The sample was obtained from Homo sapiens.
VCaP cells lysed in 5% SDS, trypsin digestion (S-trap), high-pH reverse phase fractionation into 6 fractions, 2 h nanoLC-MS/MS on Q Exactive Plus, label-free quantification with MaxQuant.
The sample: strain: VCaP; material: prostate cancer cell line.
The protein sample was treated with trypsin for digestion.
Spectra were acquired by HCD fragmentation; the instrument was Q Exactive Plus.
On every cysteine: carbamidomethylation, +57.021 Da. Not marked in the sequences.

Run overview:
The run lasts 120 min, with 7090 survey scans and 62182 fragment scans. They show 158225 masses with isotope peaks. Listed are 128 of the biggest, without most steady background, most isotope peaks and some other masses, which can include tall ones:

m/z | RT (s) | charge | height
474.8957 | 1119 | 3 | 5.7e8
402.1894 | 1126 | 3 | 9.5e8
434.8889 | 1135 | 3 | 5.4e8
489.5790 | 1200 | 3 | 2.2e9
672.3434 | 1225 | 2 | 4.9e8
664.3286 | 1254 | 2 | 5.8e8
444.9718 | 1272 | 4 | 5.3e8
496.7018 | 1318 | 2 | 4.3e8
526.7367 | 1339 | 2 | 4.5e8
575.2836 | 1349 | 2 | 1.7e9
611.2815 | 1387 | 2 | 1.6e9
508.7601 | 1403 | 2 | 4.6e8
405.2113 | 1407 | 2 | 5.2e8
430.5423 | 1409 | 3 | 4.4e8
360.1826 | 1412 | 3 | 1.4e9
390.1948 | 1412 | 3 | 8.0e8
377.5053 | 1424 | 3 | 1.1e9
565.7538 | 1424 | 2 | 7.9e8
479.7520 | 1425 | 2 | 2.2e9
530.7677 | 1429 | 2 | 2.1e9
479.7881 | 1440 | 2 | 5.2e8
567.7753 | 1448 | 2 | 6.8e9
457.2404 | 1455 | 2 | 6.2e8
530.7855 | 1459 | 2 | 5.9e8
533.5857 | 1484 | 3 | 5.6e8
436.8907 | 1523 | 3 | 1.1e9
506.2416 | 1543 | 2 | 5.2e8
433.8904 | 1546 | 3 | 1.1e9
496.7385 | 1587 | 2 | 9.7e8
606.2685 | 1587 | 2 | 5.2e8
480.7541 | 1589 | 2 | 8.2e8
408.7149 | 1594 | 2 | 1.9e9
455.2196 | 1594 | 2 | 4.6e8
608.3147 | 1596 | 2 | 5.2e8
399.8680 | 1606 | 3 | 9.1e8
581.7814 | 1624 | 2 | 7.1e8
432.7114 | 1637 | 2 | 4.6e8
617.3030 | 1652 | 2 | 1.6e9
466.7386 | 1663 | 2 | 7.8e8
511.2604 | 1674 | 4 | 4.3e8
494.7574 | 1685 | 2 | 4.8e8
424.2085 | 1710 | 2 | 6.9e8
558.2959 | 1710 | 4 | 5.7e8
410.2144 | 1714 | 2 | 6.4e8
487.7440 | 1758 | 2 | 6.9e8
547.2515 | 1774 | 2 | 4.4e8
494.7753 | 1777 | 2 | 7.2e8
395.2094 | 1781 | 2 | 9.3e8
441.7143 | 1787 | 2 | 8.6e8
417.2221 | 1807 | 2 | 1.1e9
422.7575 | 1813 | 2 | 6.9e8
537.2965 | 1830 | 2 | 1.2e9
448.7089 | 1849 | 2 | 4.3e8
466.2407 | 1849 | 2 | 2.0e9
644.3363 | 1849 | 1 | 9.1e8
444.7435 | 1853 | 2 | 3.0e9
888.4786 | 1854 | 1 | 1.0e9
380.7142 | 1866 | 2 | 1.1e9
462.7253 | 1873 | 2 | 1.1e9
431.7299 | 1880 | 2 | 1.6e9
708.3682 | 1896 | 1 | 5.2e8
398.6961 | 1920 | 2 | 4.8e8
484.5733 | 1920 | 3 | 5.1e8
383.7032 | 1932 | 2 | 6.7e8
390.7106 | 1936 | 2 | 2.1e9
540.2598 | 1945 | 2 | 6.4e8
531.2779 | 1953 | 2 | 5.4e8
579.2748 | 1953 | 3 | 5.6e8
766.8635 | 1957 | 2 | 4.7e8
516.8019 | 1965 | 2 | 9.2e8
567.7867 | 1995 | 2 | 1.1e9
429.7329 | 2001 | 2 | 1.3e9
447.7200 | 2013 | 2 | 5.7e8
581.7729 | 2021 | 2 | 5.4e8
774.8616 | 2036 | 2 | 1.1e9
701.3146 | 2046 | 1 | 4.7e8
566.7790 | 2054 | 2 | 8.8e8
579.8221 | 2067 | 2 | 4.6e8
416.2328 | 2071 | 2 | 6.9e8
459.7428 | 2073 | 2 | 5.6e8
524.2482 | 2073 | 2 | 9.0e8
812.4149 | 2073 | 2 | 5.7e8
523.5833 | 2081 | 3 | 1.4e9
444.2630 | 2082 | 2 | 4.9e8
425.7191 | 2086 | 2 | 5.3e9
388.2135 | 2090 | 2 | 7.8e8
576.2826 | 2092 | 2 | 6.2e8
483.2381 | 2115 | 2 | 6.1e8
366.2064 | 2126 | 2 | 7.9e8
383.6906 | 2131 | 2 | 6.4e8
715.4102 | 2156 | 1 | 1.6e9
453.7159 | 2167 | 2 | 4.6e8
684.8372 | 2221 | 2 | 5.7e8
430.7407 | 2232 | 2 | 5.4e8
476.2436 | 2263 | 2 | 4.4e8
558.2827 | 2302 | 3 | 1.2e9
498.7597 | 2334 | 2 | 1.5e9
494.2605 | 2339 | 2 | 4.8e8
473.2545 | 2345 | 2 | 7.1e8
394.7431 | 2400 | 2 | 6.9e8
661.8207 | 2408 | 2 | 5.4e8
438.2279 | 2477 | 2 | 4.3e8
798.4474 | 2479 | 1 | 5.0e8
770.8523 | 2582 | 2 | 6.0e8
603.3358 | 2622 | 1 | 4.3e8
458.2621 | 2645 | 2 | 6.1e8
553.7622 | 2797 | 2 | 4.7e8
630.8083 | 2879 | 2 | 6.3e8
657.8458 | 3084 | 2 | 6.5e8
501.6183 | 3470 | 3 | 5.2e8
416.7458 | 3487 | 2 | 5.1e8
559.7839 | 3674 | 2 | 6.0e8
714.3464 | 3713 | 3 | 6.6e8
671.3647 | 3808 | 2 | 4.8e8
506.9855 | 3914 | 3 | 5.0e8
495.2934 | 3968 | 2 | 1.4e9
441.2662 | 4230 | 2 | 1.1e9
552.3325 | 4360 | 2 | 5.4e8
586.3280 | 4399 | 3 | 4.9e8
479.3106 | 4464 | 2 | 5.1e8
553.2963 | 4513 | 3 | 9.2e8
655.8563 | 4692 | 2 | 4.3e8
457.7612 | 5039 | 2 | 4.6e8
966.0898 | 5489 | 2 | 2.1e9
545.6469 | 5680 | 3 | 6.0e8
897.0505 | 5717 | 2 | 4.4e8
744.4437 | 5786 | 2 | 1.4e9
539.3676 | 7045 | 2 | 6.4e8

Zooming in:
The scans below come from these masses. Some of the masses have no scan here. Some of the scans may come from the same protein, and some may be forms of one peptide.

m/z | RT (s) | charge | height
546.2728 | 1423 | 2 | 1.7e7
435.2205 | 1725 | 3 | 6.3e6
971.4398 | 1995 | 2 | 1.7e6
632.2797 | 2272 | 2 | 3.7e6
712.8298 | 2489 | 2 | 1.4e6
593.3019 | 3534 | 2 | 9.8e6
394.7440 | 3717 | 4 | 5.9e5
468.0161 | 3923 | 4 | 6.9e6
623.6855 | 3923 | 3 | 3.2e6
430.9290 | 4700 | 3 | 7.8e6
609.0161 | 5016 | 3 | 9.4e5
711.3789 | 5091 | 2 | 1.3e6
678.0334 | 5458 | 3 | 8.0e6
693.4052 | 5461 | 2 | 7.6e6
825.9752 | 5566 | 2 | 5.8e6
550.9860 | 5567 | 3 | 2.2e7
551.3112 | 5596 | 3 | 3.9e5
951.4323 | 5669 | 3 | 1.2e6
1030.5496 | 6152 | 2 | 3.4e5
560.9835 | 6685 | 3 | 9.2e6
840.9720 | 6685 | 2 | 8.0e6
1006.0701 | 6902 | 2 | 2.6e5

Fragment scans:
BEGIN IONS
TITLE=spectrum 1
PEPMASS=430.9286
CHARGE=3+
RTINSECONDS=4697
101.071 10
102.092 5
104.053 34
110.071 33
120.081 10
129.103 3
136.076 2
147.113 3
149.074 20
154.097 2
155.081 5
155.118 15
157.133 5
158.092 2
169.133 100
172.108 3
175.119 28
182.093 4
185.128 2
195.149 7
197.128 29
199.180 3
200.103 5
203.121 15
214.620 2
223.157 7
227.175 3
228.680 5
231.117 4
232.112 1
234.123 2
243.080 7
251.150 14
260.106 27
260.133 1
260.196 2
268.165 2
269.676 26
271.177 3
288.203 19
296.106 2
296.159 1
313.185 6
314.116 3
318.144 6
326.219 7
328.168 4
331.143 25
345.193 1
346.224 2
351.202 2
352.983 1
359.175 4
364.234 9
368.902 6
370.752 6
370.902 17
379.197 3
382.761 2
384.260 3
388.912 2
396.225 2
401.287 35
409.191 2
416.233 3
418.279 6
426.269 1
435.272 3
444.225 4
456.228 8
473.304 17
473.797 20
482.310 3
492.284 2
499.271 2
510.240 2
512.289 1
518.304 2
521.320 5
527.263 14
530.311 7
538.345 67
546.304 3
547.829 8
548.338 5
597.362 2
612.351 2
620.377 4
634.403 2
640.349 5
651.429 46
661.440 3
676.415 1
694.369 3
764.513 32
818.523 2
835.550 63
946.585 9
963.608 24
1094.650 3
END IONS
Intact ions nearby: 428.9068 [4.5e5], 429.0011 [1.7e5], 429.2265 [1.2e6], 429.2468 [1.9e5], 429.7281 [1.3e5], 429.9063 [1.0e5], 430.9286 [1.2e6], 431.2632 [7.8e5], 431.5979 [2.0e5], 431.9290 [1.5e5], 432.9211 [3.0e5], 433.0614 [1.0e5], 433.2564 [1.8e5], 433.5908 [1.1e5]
Ions assigned:
- 175.119: y_1 +R
- 288.203: y_2 +I
- 401.287: y_3 +I
- 538.345: y_4 +H
- 269.676: y_4++
- 651.429: y_5 +L
- 326.219: y_5++
- 764.513: y_6 +L
- 382.761: y_6++
- 835.550: y_7 +A
- 418.279: y_7++
- 963.608: y_8 +Q
- 482.310: y_8++
- 1094.650: y_9 +M
- 547.829: y_9++
- 597.362: y_10++ +V
- 197.128: b_2 +PV
- 328.168: b_3 +M
- 456.228: b_4 +Q
- 527.263: b_5 +A
- 640.349: b_6 +L
- 158.092: y_1-NH3
- 271.177: y_2-NH3
- 384.260: y_3-NH3
- 521.320: y_4-NH3
- 634.403: y_5-NH3
- 818.523: y_7-NH3
- 946.585: y_8-NH3
- 473.797: y_8-NH3++
- 510.240: b_5-NH3
- 169.133: a_2
- 499.271: a_5
- 612.351: a_6
- 157.133: internal AL-CO
- 172.108: internal QA-CO
- 185.128: internal AL
- 199.180: internal LL-CO
- 200.103: internal QA
- 203.121: internal VM-CO
- 223.157: internal LH-CO
- 227.175: internal LL
- 231.117: internal VM
- 232.112: internal MQ-CO
- 251.150: internal LH
- 260.106: internal MQ
- 313.185: internal QAL
- 331.143: internal MQA
- 359.175: internal VMQ
- 364.234: internal LLH
- 426.269: internal QALL
- 435.272: internal ALLH
- 444.225: internal MQAL
- 101.071: imm Q
- 104.053: imm M
- 110.071: imm H
Ranking:
- PVMQALLHIIR 99%
Protein: Importin-7 (IPO7, O95373)

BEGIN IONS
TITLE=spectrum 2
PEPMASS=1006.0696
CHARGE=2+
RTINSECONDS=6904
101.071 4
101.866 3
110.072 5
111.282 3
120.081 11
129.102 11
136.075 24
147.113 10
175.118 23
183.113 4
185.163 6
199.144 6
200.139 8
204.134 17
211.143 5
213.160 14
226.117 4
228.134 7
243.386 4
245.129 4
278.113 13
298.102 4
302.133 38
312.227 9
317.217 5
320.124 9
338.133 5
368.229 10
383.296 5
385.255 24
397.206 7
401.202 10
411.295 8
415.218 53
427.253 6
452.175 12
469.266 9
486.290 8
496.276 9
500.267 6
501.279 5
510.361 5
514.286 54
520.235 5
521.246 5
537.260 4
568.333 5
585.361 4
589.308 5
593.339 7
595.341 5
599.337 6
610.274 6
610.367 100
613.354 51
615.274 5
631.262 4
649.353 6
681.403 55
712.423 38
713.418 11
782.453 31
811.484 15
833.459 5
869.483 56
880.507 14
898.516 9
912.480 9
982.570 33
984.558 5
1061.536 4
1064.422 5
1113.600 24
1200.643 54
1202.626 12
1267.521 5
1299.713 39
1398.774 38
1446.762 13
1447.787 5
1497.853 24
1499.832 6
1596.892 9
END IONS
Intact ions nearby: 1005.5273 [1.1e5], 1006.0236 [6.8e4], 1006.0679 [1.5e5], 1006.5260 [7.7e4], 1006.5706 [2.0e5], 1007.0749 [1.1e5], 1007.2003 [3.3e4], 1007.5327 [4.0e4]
Ions assigned:
- 175.118: y_1 +R
- 385.255: y_3 +PI
- 610.367: y_5 +PQ
- 681.403: y_6 +A
- 782.453: y_7 +T
- 869.483: y_8 +S
- 982.570: y_9 +L
- 1113.600: y_10 +M
- 1200.643: y_11 +S
- 1299.713: y_12 +V
- 1398.774: y_13 +V
- 1497.853: y_14 +V
- 302.133: b_3 +SDV
- 415.218: b_4 +L
- 514.286: b_5 +V
- 613.354: b_6 +V
- 712.423: b_7 +V
- 811.484: b_8 +V
- 898.516: b_9 +S
- 368.229: y_3-NH3
- 593.339: y_5-NH3
- 397.206: b_4-H2O
- 496.276: b_5-H2O
- 595.341: b_6-H2O
- 880.507: b_9-H2O
- 486.290: a_5
- 585.361: a_6
- 185.163: internal VL-CO
- 199.144: internal VV
- 211.143: internal PI
- 213.160: internal VL
- 226.117: internal PQ
- 245.129: internal ML
- 312.227: internal VLV
- 411.295: internal VLVV
- 427.253: internal DVLV
- 101.071: imm Q
Ranking:
- SDVLVVVVSMLSTAPQPIR 99%
Protein: ADP-ribosylation factor-binding protein GGA1 (GGA1, Q9UJY5)

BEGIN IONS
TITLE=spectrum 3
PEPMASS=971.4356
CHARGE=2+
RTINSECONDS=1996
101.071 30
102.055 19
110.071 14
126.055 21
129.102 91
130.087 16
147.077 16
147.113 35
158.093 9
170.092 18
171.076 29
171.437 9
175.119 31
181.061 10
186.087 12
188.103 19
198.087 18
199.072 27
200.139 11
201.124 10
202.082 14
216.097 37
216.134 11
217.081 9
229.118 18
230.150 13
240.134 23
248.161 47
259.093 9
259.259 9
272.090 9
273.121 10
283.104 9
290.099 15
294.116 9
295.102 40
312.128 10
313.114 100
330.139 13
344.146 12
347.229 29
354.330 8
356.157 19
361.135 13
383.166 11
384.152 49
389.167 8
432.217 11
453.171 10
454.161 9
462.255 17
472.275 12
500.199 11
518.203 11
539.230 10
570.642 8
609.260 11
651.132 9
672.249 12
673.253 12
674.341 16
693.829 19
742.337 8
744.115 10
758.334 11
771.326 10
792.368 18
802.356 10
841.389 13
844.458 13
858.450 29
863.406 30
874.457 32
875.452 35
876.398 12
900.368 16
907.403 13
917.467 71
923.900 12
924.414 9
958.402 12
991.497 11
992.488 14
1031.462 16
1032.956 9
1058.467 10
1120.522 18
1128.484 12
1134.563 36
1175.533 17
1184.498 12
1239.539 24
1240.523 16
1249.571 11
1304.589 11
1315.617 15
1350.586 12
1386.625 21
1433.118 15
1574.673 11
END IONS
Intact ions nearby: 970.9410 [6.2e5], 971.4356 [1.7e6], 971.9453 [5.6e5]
Ions assigned: nothing assigned
Ranking: unknown

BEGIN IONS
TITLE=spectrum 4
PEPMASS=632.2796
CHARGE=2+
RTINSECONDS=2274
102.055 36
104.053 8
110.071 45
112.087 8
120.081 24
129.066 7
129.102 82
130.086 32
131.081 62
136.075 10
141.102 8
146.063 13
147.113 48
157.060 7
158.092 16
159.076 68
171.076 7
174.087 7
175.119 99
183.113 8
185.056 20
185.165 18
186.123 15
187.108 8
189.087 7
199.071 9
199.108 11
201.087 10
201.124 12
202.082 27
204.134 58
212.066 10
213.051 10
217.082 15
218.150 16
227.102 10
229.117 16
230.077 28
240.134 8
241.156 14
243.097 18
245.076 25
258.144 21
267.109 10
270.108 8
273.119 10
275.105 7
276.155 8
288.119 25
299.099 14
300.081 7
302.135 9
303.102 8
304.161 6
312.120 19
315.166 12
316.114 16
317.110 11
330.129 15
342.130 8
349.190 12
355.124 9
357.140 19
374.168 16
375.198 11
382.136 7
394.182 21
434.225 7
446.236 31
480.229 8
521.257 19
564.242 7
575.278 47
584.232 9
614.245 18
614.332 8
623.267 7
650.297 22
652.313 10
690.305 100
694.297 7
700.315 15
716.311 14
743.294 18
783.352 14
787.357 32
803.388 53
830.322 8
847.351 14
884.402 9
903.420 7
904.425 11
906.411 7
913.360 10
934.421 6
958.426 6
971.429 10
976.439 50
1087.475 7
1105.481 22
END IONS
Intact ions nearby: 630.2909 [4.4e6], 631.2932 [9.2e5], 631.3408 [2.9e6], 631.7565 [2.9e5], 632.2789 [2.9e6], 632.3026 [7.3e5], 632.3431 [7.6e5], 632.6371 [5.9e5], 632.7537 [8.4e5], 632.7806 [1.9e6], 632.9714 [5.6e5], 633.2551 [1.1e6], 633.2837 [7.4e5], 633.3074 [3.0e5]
Ions assigned:
- 147.113: y_1 +K
- 204.134: y_2 +G
- 434.225: y_4 +TE
- 521.257: y_5 +S
- 650.297: y_6 +E
- 787.357: y_7 +H
- 394.182: y_7++
- 934.421: y_8 +F
- 243.097: b_2 +(fo)-VD
- 330.129: b_3 +S
- 743.294: b_6 +FHE
- 830.322: b_7 +S
- 129.102: y_1-H2O
- 130.086: y_1-NH3
- 186.123: y_2-H2O
- 187.108: y_2-NH3
- 315.166: y_3-H2O
- 312.120: b_3-H2O
- 913.360: b_8-H2O
- 302.135: a_3
- 623.267: prec-H2O++
- 270.108: internal TEG-H2O
- 288.119: internal TEG
- 102.055: imm E
- 110.071: imm H
- 120.081: imm F
Ranking:
- (fo)-VDSFHESTEGK 90%
Protein: U4/U6 small nuclear ribonucleoprotein Prp31 (PRPF31, Q8WWY3)

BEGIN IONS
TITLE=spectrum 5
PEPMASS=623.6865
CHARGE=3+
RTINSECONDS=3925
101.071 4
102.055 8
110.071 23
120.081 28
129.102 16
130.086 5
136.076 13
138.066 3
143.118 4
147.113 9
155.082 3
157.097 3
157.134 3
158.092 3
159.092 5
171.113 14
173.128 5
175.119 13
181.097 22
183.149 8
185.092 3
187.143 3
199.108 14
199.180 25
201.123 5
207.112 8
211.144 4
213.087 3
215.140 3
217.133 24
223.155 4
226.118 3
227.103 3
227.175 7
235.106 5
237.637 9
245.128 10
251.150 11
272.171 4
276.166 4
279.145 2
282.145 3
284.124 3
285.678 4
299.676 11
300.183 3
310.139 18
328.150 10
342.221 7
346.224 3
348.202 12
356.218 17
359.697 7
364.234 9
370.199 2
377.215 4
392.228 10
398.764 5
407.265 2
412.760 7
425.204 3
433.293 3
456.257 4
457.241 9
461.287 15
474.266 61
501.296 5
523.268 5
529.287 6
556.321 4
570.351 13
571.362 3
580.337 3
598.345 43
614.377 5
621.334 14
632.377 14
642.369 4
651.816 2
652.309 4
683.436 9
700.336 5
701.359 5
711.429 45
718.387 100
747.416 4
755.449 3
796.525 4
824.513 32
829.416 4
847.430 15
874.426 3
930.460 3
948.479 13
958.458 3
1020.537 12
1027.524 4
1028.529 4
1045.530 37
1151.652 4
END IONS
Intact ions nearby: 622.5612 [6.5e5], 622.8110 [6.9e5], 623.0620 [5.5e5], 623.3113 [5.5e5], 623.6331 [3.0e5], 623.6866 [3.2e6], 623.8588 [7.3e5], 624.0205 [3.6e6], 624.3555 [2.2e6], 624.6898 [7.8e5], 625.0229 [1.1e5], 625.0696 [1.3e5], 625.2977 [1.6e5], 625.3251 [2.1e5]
Ions assigned:
- 175.119: y_1 +R
- 276.166: y_2 +T
- 377.215: y_3 +T
- 474.266: y_4 +P
- 237.637: y_4++
- 621.334: y_5 +F
- 718.387: y_6 +P
- 359.697: y_6++
- 847.430: y_7 +E
- 948.479: y_8 +T
- 1045.530: y_9 +P
- 523.268: y_9++
- 211.144: b_2 +PL
- 348.202: b_3 +H
- 461.287: b_4 +L
- 598.345: b_5 +H
- 299.676: b_5++
- 711.429: b_6 +I
- 356.218: b_6++
- 824.513: b_7 +I
- 412.760: b_7++
- 1151.652: b_10 +PTE
- 158.092: y_1-NH3
- 456.257: y_4-H2O
- 457.241: y_4-NH3
- 701.359: y_6-NH3
- 829.416: y_7-H2O
- 930.460: y_8-H2O
- 1027.524: y_9-H2O
- 580.337: b_5-H2O
- 183.149: a_2
- 433.293: a_4
- 570.351: a_5
- 683.436: a_6
- 171.113: internal PT-CO
- 181.097: internal PT-H2O
- 199.108: internal PT
- 199.180: internal II-CO
- 217.133: internal PF-CO
- 223.155: internal LH-CO
- 227.103: internal EP
- 227.175: internal II
- 245.128: internal PF
- 251.150: internal LH
- 310.139: internal PTE-H2O
- 328.150: internal PTE
- 364.234: internal LHL
- 425.204: internal PTEP
- 501.296: internal LHLH
- 102.055: imm E
- 110.071: imm H
- 120.081: imm F
- 1028.529: y_9-H2O M+1
Ranking:
- PLHLHIIPTEPFPTTR 99%
Protein: RNA helicase aquarius (AQR, O60306)

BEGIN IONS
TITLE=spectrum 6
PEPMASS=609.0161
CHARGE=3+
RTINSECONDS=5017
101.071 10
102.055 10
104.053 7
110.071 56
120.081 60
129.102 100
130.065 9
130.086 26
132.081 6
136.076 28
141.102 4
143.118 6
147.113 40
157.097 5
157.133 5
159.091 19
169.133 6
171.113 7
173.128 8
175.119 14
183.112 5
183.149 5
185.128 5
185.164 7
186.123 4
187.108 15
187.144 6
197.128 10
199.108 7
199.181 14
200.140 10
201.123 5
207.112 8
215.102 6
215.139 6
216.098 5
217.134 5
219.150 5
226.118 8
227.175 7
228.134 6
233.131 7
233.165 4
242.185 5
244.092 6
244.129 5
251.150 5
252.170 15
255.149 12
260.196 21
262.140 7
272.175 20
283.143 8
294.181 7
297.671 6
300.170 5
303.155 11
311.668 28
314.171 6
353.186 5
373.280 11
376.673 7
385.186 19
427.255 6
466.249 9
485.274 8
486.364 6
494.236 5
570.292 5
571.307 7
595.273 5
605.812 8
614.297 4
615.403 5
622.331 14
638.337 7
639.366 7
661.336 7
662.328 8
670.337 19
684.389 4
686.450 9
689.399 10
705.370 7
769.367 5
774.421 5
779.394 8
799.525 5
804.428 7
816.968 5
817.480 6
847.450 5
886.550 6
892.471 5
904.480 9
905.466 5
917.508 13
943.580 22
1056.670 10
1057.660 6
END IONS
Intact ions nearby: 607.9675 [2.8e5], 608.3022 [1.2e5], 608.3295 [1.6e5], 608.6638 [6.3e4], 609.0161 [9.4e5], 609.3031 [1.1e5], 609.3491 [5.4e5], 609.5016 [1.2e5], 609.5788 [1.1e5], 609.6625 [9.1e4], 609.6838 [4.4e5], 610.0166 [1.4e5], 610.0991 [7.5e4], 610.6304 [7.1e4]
Ions assigned:
- 147.113: y_1 +K
- 260.196: y_2 +L
- 373.280: y_3 +L
- 187.144: y_3++
- 486.364: y_4 +I
- 615.403: y_5 +E
- 686.450: y_6 +A
- 799.525: y_7 +L
- 886.550: y_8 +S
- 943.580: y_9 +G
- 1056.670: y_10 +I
- 244.129: b_2 +KD
- 485.274: b_5 +GAL
- 622.331: b_6 +H
- 311.668: b_6++
- 769.367: b_7 +M(ox)
- 385.186: b_7++
- 570.292: b_11++
- 605.812: b_12++ +A
- 670.337: b_13++ +E
- 129.102: y_1-H2O
- 130.086: y_1-NH3
- 242.185: y_2-H2O
- 226.118: b_2-H2O
- 283.143: b_3-H2O
- 303.155: b_6-NH3++
- 705.370: b_7-CH4SO
- 376.673: b_7-NH3++
- 661.336: b_13-H2O++
- 774.421: b_15-H2O++
- 244.092: internal DGA
- 314.171: internal LAE
- 427.255: internal LAEI
- 102.055: imm E
- 104.053: imm M
- 110.071: imm H
Ranking:
- KDGALHM(ox)IGSLAEILLK 99%
Protein: Importin-7 (IPO7, O95373)

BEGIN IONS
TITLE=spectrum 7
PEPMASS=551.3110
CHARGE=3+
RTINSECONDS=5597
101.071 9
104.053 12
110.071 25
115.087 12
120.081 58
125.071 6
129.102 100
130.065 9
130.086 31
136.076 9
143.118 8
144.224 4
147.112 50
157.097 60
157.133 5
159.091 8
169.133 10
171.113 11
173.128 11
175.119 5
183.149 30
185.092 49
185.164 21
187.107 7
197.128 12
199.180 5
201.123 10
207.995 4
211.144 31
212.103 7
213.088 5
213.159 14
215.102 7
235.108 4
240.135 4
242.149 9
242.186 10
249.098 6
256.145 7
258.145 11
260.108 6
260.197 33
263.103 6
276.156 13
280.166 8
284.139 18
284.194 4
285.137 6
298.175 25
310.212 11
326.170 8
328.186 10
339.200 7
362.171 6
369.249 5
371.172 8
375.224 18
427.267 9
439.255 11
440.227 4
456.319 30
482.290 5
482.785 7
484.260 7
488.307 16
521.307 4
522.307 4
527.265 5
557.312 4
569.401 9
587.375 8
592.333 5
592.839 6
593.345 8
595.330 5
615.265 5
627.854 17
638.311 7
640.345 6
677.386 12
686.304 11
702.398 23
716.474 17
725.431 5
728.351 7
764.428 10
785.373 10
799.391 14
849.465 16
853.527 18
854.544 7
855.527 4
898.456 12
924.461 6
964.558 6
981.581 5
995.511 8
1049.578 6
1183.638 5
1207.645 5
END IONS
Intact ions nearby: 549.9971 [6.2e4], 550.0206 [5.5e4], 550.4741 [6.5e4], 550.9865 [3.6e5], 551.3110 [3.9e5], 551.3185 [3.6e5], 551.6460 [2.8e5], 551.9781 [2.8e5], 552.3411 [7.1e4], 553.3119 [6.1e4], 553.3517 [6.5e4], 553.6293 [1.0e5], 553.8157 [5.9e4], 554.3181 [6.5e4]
Ions assigned:
- 147.112: y_1 +K
- 260.197: y_2 +L
- 456.319: y_4 +PV
- 569.401: y_5 +L
- 716.474: y_6 +F
- 853.527: y_7 +H
- 427.267: y_7++
- 981.581: y_8 +Q
- 592.333: y_10++ +AM
- 627.854: y_11++ +A
- 677.386: y_12++ +V
- 185.092: b_2 +SP
- 298.175: b_3 +L
- 129.102: y_1-H2O
- 130.086: y_1-NH3
- 242.186: y_2-H2O
- 964.558: y_8-NH3
- 482.785: y_8-NH3++
- 280.166: b_3-H2O
- 521.307: b_6-H2O
- 157.097: a_2
- 242.149: internal VAA
- 284.194: internal LVA
- 310.212: internal PLV
- 101.071: imm Q
- 104.053: imm M
- 110.071: imm H
- 120.081: imm F
- 522.307: b_6-H2O M+1
- 592.839: y_10++ M+1
- 593.345: y_10++ M+2
Ranking:
- SPLVAAMQHFLPVLK isolated at M+1 90%
Protein: Importin-7 (IPO7, O95373)

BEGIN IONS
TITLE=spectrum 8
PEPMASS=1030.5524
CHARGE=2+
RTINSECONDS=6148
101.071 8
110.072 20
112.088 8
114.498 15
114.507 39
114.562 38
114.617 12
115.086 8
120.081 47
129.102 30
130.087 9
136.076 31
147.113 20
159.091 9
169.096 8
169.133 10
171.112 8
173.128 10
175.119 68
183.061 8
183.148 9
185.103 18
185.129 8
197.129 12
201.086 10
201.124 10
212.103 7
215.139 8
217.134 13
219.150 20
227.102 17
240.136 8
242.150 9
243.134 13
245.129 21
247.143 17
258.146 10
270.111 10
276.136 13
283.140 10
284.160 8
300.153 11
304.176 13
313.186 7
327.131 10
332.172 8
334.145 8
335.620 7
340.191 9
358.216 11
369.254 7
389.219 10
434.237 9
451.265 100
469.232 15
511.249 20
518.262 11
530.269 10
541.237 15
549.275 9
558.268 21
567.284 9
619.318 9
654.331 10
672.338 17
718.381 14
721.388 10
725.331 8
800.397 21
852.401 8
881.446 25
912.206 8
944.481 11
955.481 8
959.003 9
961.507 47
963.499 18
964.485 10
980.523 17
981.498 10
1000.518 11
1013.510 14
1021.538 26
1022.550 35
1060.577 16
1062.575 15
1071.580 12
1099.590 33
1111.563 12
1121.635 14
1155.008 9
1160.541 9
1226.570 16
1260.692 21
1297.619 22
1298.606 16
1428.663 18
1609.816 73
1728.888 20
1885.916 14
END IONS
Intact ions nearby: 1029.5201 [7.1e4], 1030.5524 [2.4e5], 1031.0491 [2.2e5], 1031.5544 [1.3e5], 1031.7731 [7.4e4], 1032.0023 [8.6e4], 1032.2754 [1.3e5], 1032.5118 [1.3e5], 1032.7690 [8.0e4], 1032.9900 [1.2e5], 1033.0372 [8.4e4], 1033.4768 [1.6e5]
Ions assigned:
- 175.119: y_1 +R
- 451.265: y_3 +YI
- 961.507: y_8
- 1060.577: y_9 +V
- 1260.692: y_11 +SL
- 185.103: b_1 +(fo)-R
- 332.172: b_2 +F
- 558.268: b_4 +PE
- 800.397: b_6 +LE
- 1000.518: b_8 +SL
- 1099.590: b_9 +V
- 1609.816: b_14
- 434.237: y_3-NH3
- 944.481: y_8-NH3
- 541.237: b_4-NH3
- 654.331: b_5-NH3
- 304.176: a_2
- 530.269: a_4
- 1071.580: a_9
- 1021.538: prec-H2O++
- 283.140: internal PNA
- 300.153: internal ALD
- 469.232: internal PELE
- 511.249: internal PNALD
- 112.088: imm R-NH3
- 120.081: imm F
- 136.076: imm Y
Ranking:
- (fo)-RFPELESLVPNALDYIR 85%
Protein: U4/U6 small nuclear ribonucleoprotein Prp31 (PRPF31, Q8WWY3)

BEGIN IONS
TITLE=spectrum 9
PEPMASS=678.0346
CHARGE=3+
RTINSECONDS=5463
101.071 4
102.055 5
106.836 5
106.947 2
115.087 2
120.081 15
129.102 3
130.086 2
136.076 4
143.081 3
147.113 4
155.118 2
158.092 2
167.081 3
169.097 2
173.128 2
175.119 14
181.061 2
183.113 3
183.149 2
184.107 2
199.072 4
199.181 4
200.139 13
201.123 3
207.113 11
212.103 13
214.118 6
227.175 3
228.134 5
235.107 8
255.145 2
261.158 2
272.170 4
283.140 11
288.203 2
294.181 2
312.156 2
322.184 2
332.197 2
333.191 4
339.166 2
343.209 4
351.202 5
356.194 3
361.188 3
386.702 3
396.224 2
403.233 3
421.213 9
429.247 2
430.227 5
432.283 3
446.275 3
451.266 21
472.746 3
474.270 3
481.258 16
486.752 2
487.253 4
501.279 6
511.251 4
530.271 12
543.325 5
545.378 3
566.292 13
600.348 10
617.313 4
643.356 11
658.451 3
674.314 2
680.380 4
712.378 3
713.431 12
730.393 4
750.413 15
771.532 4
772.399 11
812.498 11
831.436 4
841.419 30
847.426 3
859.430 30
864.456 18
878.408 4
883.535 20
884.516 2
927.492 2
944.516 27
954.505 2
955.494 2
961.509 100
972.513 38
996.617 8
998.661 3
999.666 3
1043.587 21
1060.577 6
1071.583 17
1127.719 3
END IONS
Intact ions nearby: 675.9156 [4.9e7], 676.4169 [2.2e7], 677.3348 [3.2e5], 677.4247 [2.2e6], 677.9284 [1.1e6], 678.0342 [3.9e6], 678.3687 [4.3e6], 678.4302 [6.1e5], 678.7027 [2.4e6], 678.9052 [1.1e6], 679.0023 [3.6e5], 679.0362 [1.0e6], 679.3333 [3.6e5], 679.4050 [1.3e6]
Relative to scan 8, this peptide measures about 28.01 Da lighter. The peaks in common include scan 8's y_1, y_3, y_8 and y_9. Shifted by that mass: scan 8's b_4 to 530.271, b_6 to 772.399, b_8 to 972.513, b_9 to 1071.583.
Ions assigned:
- 175.119: y_1 +R
- 288.203: y_2 +I
- 451.266: y_3 +Y
- 566.292: y_4 +D
- 750.413: y_6 +AL
- 864.456: y_7 +N
- 961.509: y_8 +P
- 481.258: y_8++
- 1060.577: y_9 +V
- 530.271: b_4
- 643.356: b_5 +L
- 322.184: b_5++
- 772.399: b_6 +E
- 386.702: b_6++
- 859.430: b_7 +S
- 972.513: b_8 +L
- 1071.583: b_9 +V
- 158.092: y_1-NH3
- 847.426: y_7-NH3
- 472.746: y_8-NH3++
- 841.419: b_7-H2O
- 421.213: b_7-H2O++
- 954.505: b_8-H2O
- 955.494: b_8-NH3
- 831.436: a_7
- 944.516: a_8
- 1043.587: a_9
- 173.128: internal SL-CO
- 183.113: internal SL-H2O
- 184.107: internal PN-CO
- 201.123: internal SL
- 212.103: internal PN
- 283.140: internal PNA
- 396.224: internal PNAL
- 487.253: internal FPEL
- 511.251: internal PNALD
- 674.314: internal PNALDY
- 102.055: imm E
- 120.081: imm F
- 136.076: imm Y
Ranking:
- RFPELESLVPNALDYIR 99%
Protein: U4/U6 small nuclear ribonucleoprotein Prp31 (PRPF31, Q8WWY3)
Apparently also in the isolation window: NLQNLLILTAIK/2 at m/z 677.43, with y_1 147.113, b_2 228.134, b_3 356.194, y_4 432.283, y_6 658.451, y_7 771.532, y_9 998.661

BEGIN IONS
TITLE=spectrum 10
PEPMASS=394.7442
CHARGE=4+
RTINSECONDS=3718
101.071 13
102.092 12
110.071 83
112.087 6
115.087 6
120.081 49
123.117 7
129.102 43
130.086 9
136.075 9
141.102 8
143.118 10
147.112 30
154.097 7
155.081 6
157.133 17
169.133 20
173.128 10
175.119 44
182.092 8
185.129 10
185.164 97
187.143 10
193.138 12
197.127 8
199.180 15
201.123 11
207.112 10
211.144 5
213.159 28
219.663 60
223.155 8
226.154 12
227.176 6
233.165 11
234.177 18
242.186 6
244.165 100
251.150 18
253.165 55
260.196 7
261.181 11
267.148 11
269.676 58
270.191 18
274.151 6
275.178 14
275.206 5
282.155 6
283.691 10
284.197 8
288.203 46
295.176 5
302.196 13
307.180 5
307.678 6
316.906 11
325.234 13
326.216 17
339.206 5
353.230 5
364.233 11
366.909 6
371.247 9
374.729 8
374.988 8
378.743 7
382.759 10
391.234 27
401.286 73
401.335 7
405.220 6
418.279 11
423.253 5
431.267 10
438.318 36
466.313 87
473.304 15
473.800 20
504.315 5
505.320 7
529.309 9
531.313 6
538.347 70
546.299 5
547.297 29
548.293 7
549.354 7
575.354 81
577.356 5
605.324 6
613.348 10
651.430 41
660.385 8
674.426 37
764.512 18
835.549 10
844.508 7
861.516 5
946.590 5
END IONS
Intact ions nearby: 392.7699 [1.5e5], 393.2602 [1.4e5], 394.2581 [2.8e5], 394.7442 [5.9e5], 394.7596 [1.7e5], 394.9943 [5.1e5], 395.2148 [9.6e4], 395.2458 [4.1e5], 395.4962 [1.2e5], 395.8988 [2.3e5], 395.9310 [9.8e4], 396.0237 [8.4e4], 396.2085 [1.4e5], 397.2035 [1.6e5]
Against scan 1, the neutral mass is about 285.18 Da heavier. The peaks in common include scan 1's y_4, y_4++, y_5, y_5++, y_6, y_6++, y_7 and y_7++. Shifted by that mass: scan 1's b_3 to 613.348 (b_5 here).
Ions assigned:
- 175.119: y_1 +R
- 288.203: y_2 +I
- 401.286: y_3 +I
- 538.347: y_4 +H
- 269.676: y_4++
- 651.430: y_5 +L
- 326.216: y_5++
- 764.512: y_6 +L
- 382.759: y_6++
- 835.549: y_7 +A
- 418.279: y_7++
- 270.191: b_2 +IR
- 466.313: b_4 +PV
- 613.348: b_5 +M(ox)
- 307.180: b_5++
- 946.590: y_8-NH3
- 473.800: y_8-NH3++
- 253.165: b_2-NH3
- 549.354: b_5-CH4SO
- 438.318: a_4
- 378.743: prec-CH4SO++++
- 353.230: internal RPV
- 364.233: internal LLH
- 101.071: imm Q
- 110.071: imm H
- 112.087: imm R-NH3
Ranking:
- IRPVM(ox)QALLHIIR 99%
Protein: Importin-7 (IPO7, O95373)

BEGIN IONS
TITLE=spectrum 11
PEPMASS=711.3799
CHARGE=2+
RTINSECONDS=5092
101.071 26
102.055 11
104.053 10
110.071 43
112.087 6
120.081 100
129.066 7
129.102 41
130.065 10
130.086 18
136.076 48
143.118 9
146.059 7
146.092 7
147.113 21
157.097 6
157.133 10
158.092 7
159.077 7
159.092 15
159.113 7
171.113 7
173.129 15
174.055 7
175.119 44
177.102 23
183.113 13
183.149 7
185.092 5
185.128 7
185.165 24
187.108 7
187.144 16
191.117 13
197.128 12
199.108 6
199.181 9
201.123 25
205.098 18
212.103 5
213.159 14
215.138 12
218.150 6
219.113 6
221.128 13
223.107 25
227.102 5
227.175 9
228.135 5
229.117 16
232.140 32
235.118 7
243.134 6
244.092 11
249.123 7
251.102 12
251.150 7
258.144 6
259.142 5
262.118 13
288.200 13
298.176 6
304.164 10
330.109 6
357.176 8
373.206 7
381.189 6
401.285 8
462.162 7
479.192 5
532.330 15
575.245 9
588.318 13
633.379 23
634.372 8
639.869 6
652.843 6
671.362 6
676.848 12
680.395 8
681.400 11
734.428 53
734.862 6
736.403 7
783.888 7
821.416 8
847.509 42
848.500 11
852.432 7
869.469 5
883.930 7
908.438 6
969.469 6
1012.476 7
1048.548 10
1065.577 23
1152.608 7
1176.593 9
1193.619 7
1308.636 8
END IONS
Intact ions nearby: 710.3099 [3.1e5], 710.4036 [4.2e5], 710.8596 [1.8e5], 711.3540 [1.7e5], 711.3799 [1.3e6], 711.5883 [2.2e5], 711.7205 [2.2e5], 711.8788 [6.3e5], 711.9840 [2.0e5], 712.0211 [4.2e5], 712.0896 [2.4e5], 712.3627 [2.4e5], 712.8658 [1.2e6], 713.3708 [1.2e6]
Ions assigned:
- 175.119: y_1 +R
- 288.200: y_2 +L
- 401.285: y_3 +L
- 532.330: y_4 +M
- 633.379: y_5 +T
- 734.428: y_6 +T
- 847.509: y_7 +L
- 1065.577: y_8 +W(diox)
- 1193.619: y_9 +Q
- 1308.636: y_10 +D
- 229.117: b_2 +LD
- 357.176: b_3 +Q
- 575.245: b_4 +W(diox)
- 158.092: y_1-NH3
- 1048.548: y_8-NH3
- 1176.593: y_9-NH3
- 588.318: y_9-H2O++
- 201.123: a_2
- 462.162: internal DQW(diox)
- 101.071: imm Q
- 104.053: imm M
- 112.087: imm R-NH3
- 159.092: imm W
Ranking:
- LDQW(diox)LTTMLLR 90%
Protein: Alpha-soluble NSF attachment protein (NAPA, P54920) (or a close relative)

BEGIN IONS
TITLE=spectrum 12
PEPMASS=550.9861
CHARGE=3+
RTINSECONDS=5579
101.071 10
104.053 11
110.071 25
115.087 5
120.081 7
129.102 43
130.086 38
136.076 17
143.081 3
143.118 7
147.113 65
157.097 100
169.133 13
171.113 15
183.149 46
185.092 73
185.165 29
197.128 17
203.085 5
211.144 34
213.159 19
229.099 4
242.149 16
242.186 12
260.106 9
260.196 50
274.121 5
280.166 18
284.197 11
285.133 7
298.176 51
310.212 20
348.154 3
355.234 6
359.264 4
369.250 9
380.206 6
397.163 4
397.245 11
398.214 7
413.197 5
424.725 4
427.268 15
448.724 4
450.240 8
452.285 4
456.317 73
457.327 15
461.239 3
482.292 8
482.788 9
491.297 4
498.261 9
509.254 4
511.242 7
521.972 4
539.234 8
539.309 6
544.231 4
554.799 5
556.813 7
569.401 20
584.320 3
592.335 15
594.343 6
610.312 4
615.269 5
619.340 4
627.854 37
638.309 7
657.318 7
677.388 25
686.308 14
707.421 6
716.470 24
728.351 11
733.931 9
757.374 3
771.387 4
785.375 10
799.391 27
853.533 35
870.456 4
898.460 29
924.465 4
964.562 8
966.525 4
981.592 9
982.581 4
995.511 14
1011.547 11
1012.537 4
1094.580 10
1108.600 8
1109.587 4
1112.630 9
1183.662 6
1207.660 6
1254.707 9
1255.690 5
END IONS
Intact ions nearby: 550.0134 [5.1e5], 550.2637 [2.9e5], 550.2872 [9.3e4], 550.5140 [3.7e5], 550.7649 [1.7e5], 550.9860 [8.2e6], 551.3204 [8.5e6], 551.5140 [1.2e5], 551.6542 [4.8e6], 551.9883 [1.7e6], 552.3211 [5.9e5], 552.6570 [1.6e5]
Ions assigned:
- 147.113: y_1 +K
- 260.196: y_2 +L
- 359.264: y_3 +V
- 456.317: y_4 +P
- 569.401: y_5 +L
- 716.470: y_6 +F
- 853.533: y_7 +H
- 427.268: y_7++
- 981.592: y_8 +Q
- 491.297: y_8++
- 1112.630: y_9 +M
- 556.813: y_9++
- 1183.662: y_10 +A
- 592.335: y_10++
- 1254.707: y_11 +A
- 627.854: y_11++
- 677.388: y_12++ +V
- 733.931: y_13++ +L
- 521.972: y_14+++ +P
- 185.092: b_2 +SP
- 298.176: b_3 +L
- 397.245: b_4 +V
- 129.102: y_1-H2O
- 130.086: y_1-NH3
- 242.186: y_2-H2O
- 964.562: y_8-NH3
- 482.788: y_8-NH3++
- 619.340: y_11-NH3++
- 280.166: b_3-H2O
- 157.097: a_2
- 369.250: a_4
- 115.087: internal AA-CO
- 143.081: internal AA
- 143.118: internal VA-CO
- 169.133: internal PV-CO
- 171.113: internal VA
- 183.149: internal PL-CO
- 185.165: internal LV-CO
- 197.128: internal PV
- 203.085: internal AM
- 211.144: internal PL
- 213.159: internal LV
- 242.149: internal VAA
- 260.106: internal MQ
- 274.121: internal AAM
- 284.197: internal LVA
- 285.133: internal HF
- 310.212: internal PLV
- 355.234: internal LVAA
- 397.163: internal MQH
- 452.285: internal PLVAA
- 544.231: internal MQHF
- 101.071: imm Q
- 104.053: imm M
- 110.071: imm H
- 120.081: imm F
Ranking:
- SPLVAAMQHFLPVLK 99%
Protein: Importin-7 (IPO7, O95373)

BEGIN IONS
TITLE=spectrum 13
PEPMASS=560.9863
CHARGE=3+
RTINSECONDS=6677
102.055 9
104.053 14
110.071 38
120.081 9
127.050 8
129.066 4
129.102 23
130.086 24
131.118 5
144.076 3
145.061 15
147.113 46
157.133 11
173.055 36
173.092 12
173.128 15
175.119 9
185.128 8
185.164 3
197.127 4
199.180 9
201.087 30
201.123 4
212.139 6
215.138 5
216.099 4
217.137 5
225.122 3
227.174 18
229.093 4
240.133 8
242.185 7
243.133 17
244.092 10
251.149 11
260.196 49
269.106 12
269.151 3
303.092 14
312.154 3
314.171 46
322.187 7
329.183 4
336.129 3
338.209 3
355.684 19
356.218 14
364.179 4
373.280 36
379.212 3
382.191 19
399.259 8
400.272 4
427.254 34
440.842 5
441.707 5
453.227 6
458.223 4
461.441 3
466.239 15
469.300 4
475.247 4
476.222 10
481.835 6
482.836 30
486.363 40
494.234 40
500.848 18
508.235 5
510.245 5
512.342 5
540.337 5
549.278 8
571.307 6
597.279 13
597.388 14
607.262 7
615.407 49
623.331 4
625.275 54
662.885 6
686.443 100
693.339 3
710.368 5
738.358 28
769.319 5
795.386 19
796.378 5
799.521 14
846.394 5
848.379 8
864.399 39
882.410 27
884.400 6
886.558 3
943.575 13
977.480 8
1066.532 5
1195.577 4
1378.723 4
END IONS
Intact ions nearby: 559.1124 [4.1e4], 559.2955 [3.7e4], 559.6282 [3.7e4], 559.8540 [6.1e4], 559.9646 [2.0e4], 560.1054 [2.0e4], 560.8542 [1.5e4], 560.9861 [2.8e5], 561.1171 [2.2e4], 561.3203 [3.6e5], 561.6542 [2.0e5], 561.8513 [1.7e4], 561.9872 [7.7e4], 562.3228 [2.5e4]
Compared with scan 6, this peptide measures about 144.09 Da lighter. The peaks in common include scan 6's y_2, y_3, y_4, y_5, y_6, y_7, y_8 and y_9. Moved by the same mass: that scan's b_7 to 625.275 (b_6 here).
Ions assigned:
- 147.113: y_1 +K
- 260.196: y_2 +L
- 373.280: y_3 +L
- 486.363: y_4 +I
- 615.407: y_5 +E
- 686.443: y_6 +A
- 799.521: y_7 +L
- 886.558: y_8 +S
- 943.575: y_9 +G
- 662.885: y_12++ +HMI
- 173.055: b_2 +DG
- 244.092: b_3 +A
- 494.234: b_5 +LH
- 625.275: b_6 +M
- 738.358: b_7 +I
- 795.386: b_8 +G
- 882.410: b_9 +S
- 441.707: b_9++
- 1066.532: b_11 +LA
- 1195.577: b_12 +E
- 129.102: y_1-H2O
- 130.086: y_1-NH3
- 242.185: y_2-H2O
- 476.222: b_5-H2O
- 607.262: b_6-H2O
- 864.399: b_9-H2O
- 977.480: b_10-H2O
- 145.061: a_2
- 216.099: a_3
- 466.239: a_5
- 597.279: a_6
- 710.368: a_7
- 129.066: internal GA
- 157.133: internal AL-CO
- 173.092: internal AE-CO
- 173.128: internal SL-CO
- 185.128: internal AL
- 199.180: internal IL-CO
- 201.087: internal AE
- 201.123: internal SL
- 215.138: internal EI-CO
- 225.122: internal EI-H2O
- 227.174: internal IL
- 243.133: internal EI
- 251.149: internal LH
- 269.106: internal HM
- 314.171: internal LAE
- 322.187: internal ALH
- 329.183: internal GSLA
- 338.209: internal EIL-H2O
- 356.218: internal EIL
- 382.191: internal LHM
- 427.254: internal LAEI
- 453.227: internal ALHM
- 469.300: internal EILL
- 102.055: imm E
- 104.053: imm M
- 110.071: imm H
Ranking:
- DGALHMIGSLAEILLK 99%
Protein: Importin-7 (IPO7, O95373)

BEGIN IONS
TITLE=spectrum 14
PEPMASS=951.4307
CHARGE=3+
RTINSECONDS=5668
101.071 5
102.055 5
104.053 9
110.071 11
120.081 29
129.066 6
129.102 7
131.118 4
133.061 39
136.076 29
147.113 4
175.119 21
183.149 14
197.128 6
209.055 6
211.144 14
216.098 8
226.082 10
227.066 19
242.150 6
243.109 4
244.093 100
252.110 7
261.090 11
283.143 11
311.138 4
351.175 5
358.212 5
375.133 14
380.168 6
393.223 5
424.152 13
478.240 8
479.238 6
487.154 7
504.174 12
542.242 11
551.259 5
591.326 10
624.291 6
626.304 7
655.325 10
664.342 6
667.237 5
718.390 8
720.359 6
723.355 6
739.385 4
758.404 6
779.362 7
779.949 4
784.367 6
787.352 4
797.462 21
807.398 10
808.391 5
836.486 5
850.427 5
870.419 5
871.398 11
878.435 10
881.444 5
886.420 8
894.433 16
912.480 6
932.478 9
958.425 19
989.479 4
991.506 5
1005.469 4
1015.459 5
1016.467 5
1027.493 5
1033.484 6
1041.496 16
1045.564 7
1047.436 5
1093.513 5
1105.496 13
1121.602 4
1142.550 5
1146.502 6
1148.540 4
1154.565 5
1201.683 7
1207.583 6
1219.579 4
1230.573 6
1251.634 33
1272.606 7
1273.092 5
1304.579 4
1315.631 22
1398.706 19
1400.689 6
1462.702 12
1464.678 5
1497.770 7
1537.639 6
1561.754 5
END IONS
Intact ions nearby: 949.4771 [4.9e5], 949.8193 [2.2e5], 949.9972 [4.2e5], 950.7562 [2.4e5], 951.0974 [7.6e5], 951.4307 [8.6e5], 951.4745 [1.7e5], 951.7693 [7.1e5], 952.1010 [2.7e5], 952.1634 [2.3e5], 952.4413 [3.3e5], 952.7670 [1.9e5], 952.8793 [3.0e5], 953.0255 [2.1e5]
Ions assigned:
- 175.119: y_1 +R
- 243.109: y_3++ +YM(ox)
- 542.242: y_4 +G
- 655.325: y_5 +L
- 784.367: y_6 +E
- 871.398: y_7 +S
- 958.425: y_8 +S
- 1105.496: y_9 +F
- 1315.631: y_11 +PL
- 1462.702: y_12 +F
- 1561.754: y_13 +V
- 1093.513: y_18++
- 244.093: b_2 +DQ
- 375.133: b_3 +M
- 504.174: b_4 +E
- 667.237: b_5 +Y
- 1537.639: b_12
- 478.240: y_4-CH4SO
- 591.326: y_5-CH4SO
- 807.398: y_7-CH4SO
- 894.433: y_8-CH4SO
- 1041.496: y_9-CH4SO
- 1251.634: y_11-CH4SO
- 1398.706: y_12-CH4SO
- 1497.770: y_13-CH4SO
- 1230.573: y_20-H2O++
- 226.082: b_2-H2O
- 227.066: b_2-NH3
- 487.154: b_4-NH3
- 216.098: a_2
- 183.149: internal PL-CO
- 211.144: internal PL
- 242.150: internal LQ
- 261.090: internal ME
- 358.212: internal FPL
- 424.152: internal MEY
- 101.071: imm Q
- 102.055: imm E
- 104.053: imm M
- 110.071: imm H
- 120.081: imm F
- 136.076: imm Y
Ranking:
- DQMEYMLQN(deam)HVFPLFSSELGYM(ox)R 75%
- DQMEYMLQ(deam)NHVFPLFSSELGYM(ox)R 20%
These differ only in where the modification sits.
Protein: Importin-7 (IPO7, O95373)

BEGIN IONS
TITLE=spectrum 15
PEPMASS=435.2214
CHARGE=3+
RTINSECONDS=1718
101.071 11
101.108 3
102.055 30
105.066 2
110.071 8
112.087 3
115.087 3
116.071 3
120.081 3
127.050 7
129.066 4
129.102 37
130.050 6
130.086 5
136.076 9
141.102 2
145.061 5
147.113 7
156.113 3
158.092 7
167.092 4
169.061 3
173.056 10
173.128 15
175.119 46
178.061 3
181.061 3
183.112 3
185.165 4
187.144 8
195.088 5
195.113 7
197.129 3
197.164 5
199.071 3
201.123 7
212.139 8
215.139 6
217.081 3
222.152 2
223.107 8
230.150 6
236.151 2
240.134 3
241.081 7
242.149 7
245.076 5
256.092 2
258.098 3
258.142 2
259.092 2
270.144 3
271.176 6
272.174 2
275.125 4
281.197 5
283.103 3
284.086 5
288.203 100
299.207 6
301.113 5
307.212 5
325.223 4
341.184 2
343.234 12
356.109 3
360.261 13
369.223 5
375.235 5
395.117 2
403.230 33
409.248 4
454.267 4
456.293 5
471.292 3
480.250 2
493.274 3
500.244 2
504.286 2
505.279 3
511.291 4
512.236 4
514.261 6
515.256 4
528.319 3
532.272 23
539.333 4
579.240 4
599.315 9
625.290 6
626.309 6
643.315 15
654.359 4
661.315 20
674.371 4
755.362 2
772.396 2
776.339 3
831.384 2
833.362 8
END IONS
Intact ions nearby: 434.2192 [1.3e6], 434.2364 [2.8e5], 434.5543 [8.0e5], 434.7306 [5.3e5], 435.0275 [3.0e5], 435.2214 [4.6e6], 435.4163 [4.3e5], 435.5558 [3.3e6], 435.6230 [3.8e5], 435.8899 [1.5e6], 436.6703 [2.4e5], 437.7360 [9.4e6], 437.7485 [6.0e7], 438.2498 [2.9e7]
Ions assigned:
- 175.119: y_1 +R
- 288.203: y_2 +L
- 403.230: y_3 +D
- 532.272: y_4 +E
- 661.315: y_5 +E
- 776.339: y_6 +D
- 833.362: y_7 +G
- 230.150: b_2 +KT
- 343.234: b_3 +I
- 471.292: b_4 +Q
- 236.151: b_4++
- 528.319: b_5 +G
- 158.092: y_1-NH3
- 271.176: y_2-NH3
- 514.261: y_4-H2O
- 212.139: b_2-H2O
- 325.223: b_3-H2O
- 454.267: b_4-NH3
- 511.291: b_5-NH3
- 626.309: b_6-NH3
- 755.362: b_7-NH3
- 101.108: a_1
- 145.061: internal GD-CO
- 173.056: internal GD
- 187.144: internal TI-CO
- 197.129: internal TI-H2O
- 215.139: internal TI
- 217.081: internal DE-CO
- 241.081: internal EE-H2O
- 242.149: internal IQ
- 245.076: internal DE
- 259.092: internal EE
- 301.113: internal QGD
- 101.071: imm Q
- 102.055: imm E
- 112.087: imm R-NH3
Ranking:
- KTIQGDEEDLR 99%
Protein: Alpha-soluble NSF attachment protein (NAPA, P54920)

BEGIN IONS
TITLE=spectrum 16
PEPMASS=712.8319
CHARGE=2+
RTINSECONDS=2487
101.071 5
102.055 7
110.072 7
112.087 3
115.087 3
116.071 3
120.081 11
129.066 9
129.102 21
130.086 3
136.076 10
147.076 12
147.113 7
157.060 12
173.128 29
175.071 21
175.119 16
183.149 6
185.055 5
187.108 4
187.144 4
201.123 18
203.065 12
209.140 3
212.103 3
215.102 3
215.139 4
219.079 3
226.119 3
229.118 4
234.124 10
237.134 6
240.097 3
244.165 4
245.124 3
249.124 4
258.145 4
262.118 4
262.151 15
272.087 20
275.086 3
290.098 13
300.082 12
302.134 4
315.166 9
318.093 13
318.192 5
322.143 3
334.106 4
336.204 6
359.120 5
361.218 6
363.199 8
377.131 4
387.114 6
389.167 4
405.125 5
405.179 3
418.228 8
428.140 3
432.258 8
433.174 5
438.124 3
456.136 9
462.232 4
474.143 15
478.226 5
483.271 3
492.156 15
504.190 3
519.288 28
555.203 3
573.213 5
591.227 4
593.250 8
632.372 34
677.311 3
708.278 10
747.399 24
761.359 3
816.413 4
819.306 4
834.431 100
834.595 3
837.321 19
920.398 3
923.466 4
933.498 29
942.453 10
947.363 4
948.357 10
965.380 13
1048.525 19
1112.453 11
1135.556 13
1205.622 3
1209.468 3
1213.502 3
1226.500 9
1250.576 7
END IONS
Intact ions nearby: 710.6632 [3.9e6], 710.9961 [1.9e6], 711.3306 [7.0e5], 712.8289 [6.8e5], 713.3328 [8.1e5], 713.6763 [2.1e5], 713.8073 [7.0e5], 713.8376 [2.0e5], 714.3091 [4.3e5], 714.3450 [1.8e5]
Ions assigned:
- 175.119: y_1 +R
- 262.151: y_2 +S
- 632.372: y_6
- 747.399: y_7 +D
- 834.431: y_8 +S
- 933.498: y_9 +V
- 1048.525: y_10 +D
- 1135.556: y_11 +S
- 1250.576: y_12 +D
- 175.071: b_2 +SS
- 290.098: b_3 +D
- 377.131: b_4 +S
- 492.156: b_5 +D
- 591.227: b_6 +V
- 245.124: y_2-NH3
- 816.413: y_8-H2O
- 157.060: b_2-H2O
- 272.087: b_3-H2O
- 359.120: b_4-H2O
- 474.143: b_5-H2O
- 573.213: b_6-H2O
- 147.076: a_2
- 185.055: internal SD-H2O
- 187.108: internal VS
- 203.065: internal SD
- 215.102: internal DV
- 258.145: internal VSA
- 300.082: internal DSD-H2O
- 302.134: internal SDV
- 318.093: internal DSD
- 389.167: internal SDVS
- 405.125: internal SDSD
- 112.087: imm R-NH3
Ranking:
- SSDSDVSDVSAISR 99%
Protein: Regulating synaptic membrane exocytosis protein 1 (RIMS1, Q86UR5)
Apparently also in the isolation window: SLNFQEDDDTSR/2 at m/z 713.81, with b_2 201.123, b_3 315.166, y_3 363.199, b_4 462.232, y_4 478.226, y_5 593.250, y_6 708.278, y_7 837.321, y_8 965.380, y_9 1112.453

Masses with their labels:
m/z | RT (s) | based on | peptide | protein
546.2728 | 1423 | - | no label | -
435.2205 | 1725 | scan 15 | KTIQGDEEDLR | NAPA
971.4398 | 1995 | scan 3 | no label | -
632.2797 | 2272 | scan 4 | (fo)-VDSFHESTEGK | PRPF31
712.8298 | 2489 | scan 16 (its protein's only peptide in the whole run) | SSDSDVSDVSAISR | RIMS1 (rests on one peptide)
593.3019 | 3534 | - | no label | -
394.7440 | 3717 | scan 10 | IRPVM(ox)QALLHIIR | IPO7
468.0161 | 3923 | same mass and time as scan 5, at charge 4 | PLHLHIIPTEPFPTTR | AQR
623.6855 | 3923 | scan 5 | PLHLHIIPTEPFPTTR | AQR
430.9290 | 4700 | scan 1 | PVMQALLHIIR | IPO7
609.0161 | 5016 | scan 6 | KDGALHM(ox)IGSLAEILLK | IPO7
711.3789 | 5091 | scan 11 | LDQW(diox)LTTMLLR | NAPA (or a close relative)
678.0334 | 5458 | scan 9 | RFPELESLVPNALDYIR | PRPF31
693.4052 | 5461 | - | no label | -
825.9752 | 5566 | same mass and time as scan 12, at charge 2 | SPLVAAMQHFLPVLK | IPO7
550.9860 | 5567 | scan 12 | SPLVAAMQHFLPVLK | IPO7
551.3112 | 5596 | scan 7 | SPLVAAMQHFLPVLK isolated at M+1 | IPO7
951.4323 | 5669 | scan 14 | DQMEYMLQN(deam)HVFPLFSSELGYM(ox)R (site uncertain) | IPO7
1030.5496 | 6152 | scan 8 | (fo)-RFPELESLVPNALDYIR | PRPF31
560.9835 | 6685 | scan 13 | DGALHMIGSLAEILLK | IPO7
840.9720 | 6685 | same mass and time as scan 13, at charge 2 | DGALHMIGSLAEILLK | IPO7
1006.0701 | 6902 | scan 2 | SDVLVVVVSMLSTAPQPIR | GGA1

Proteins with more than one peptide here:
- Scans 1, 6, 7, 10, 12, 13 and 14: 6 peptides of Importin-7 (IPO7, O95373). These scans cover residues 168-182, 429-445, 451-473 and 539-551 of its 1038 residues.
- Scans 4, 8 and 9: 2 peptides of U4/U6 small nuclear ribonucleoprotein Prp31 (PRPF31, Q8WWY3). These scans cover residues 121-137 and 305-315 of its 499 residues.
- Scans 11 and 15: 2 peptides of Alpha-soluble NSF attachment protein (NAPA, P54920). These scans cover residues 272-282 and 285-295 of its 295 residues. 1 of the peptides could also come from a close relative.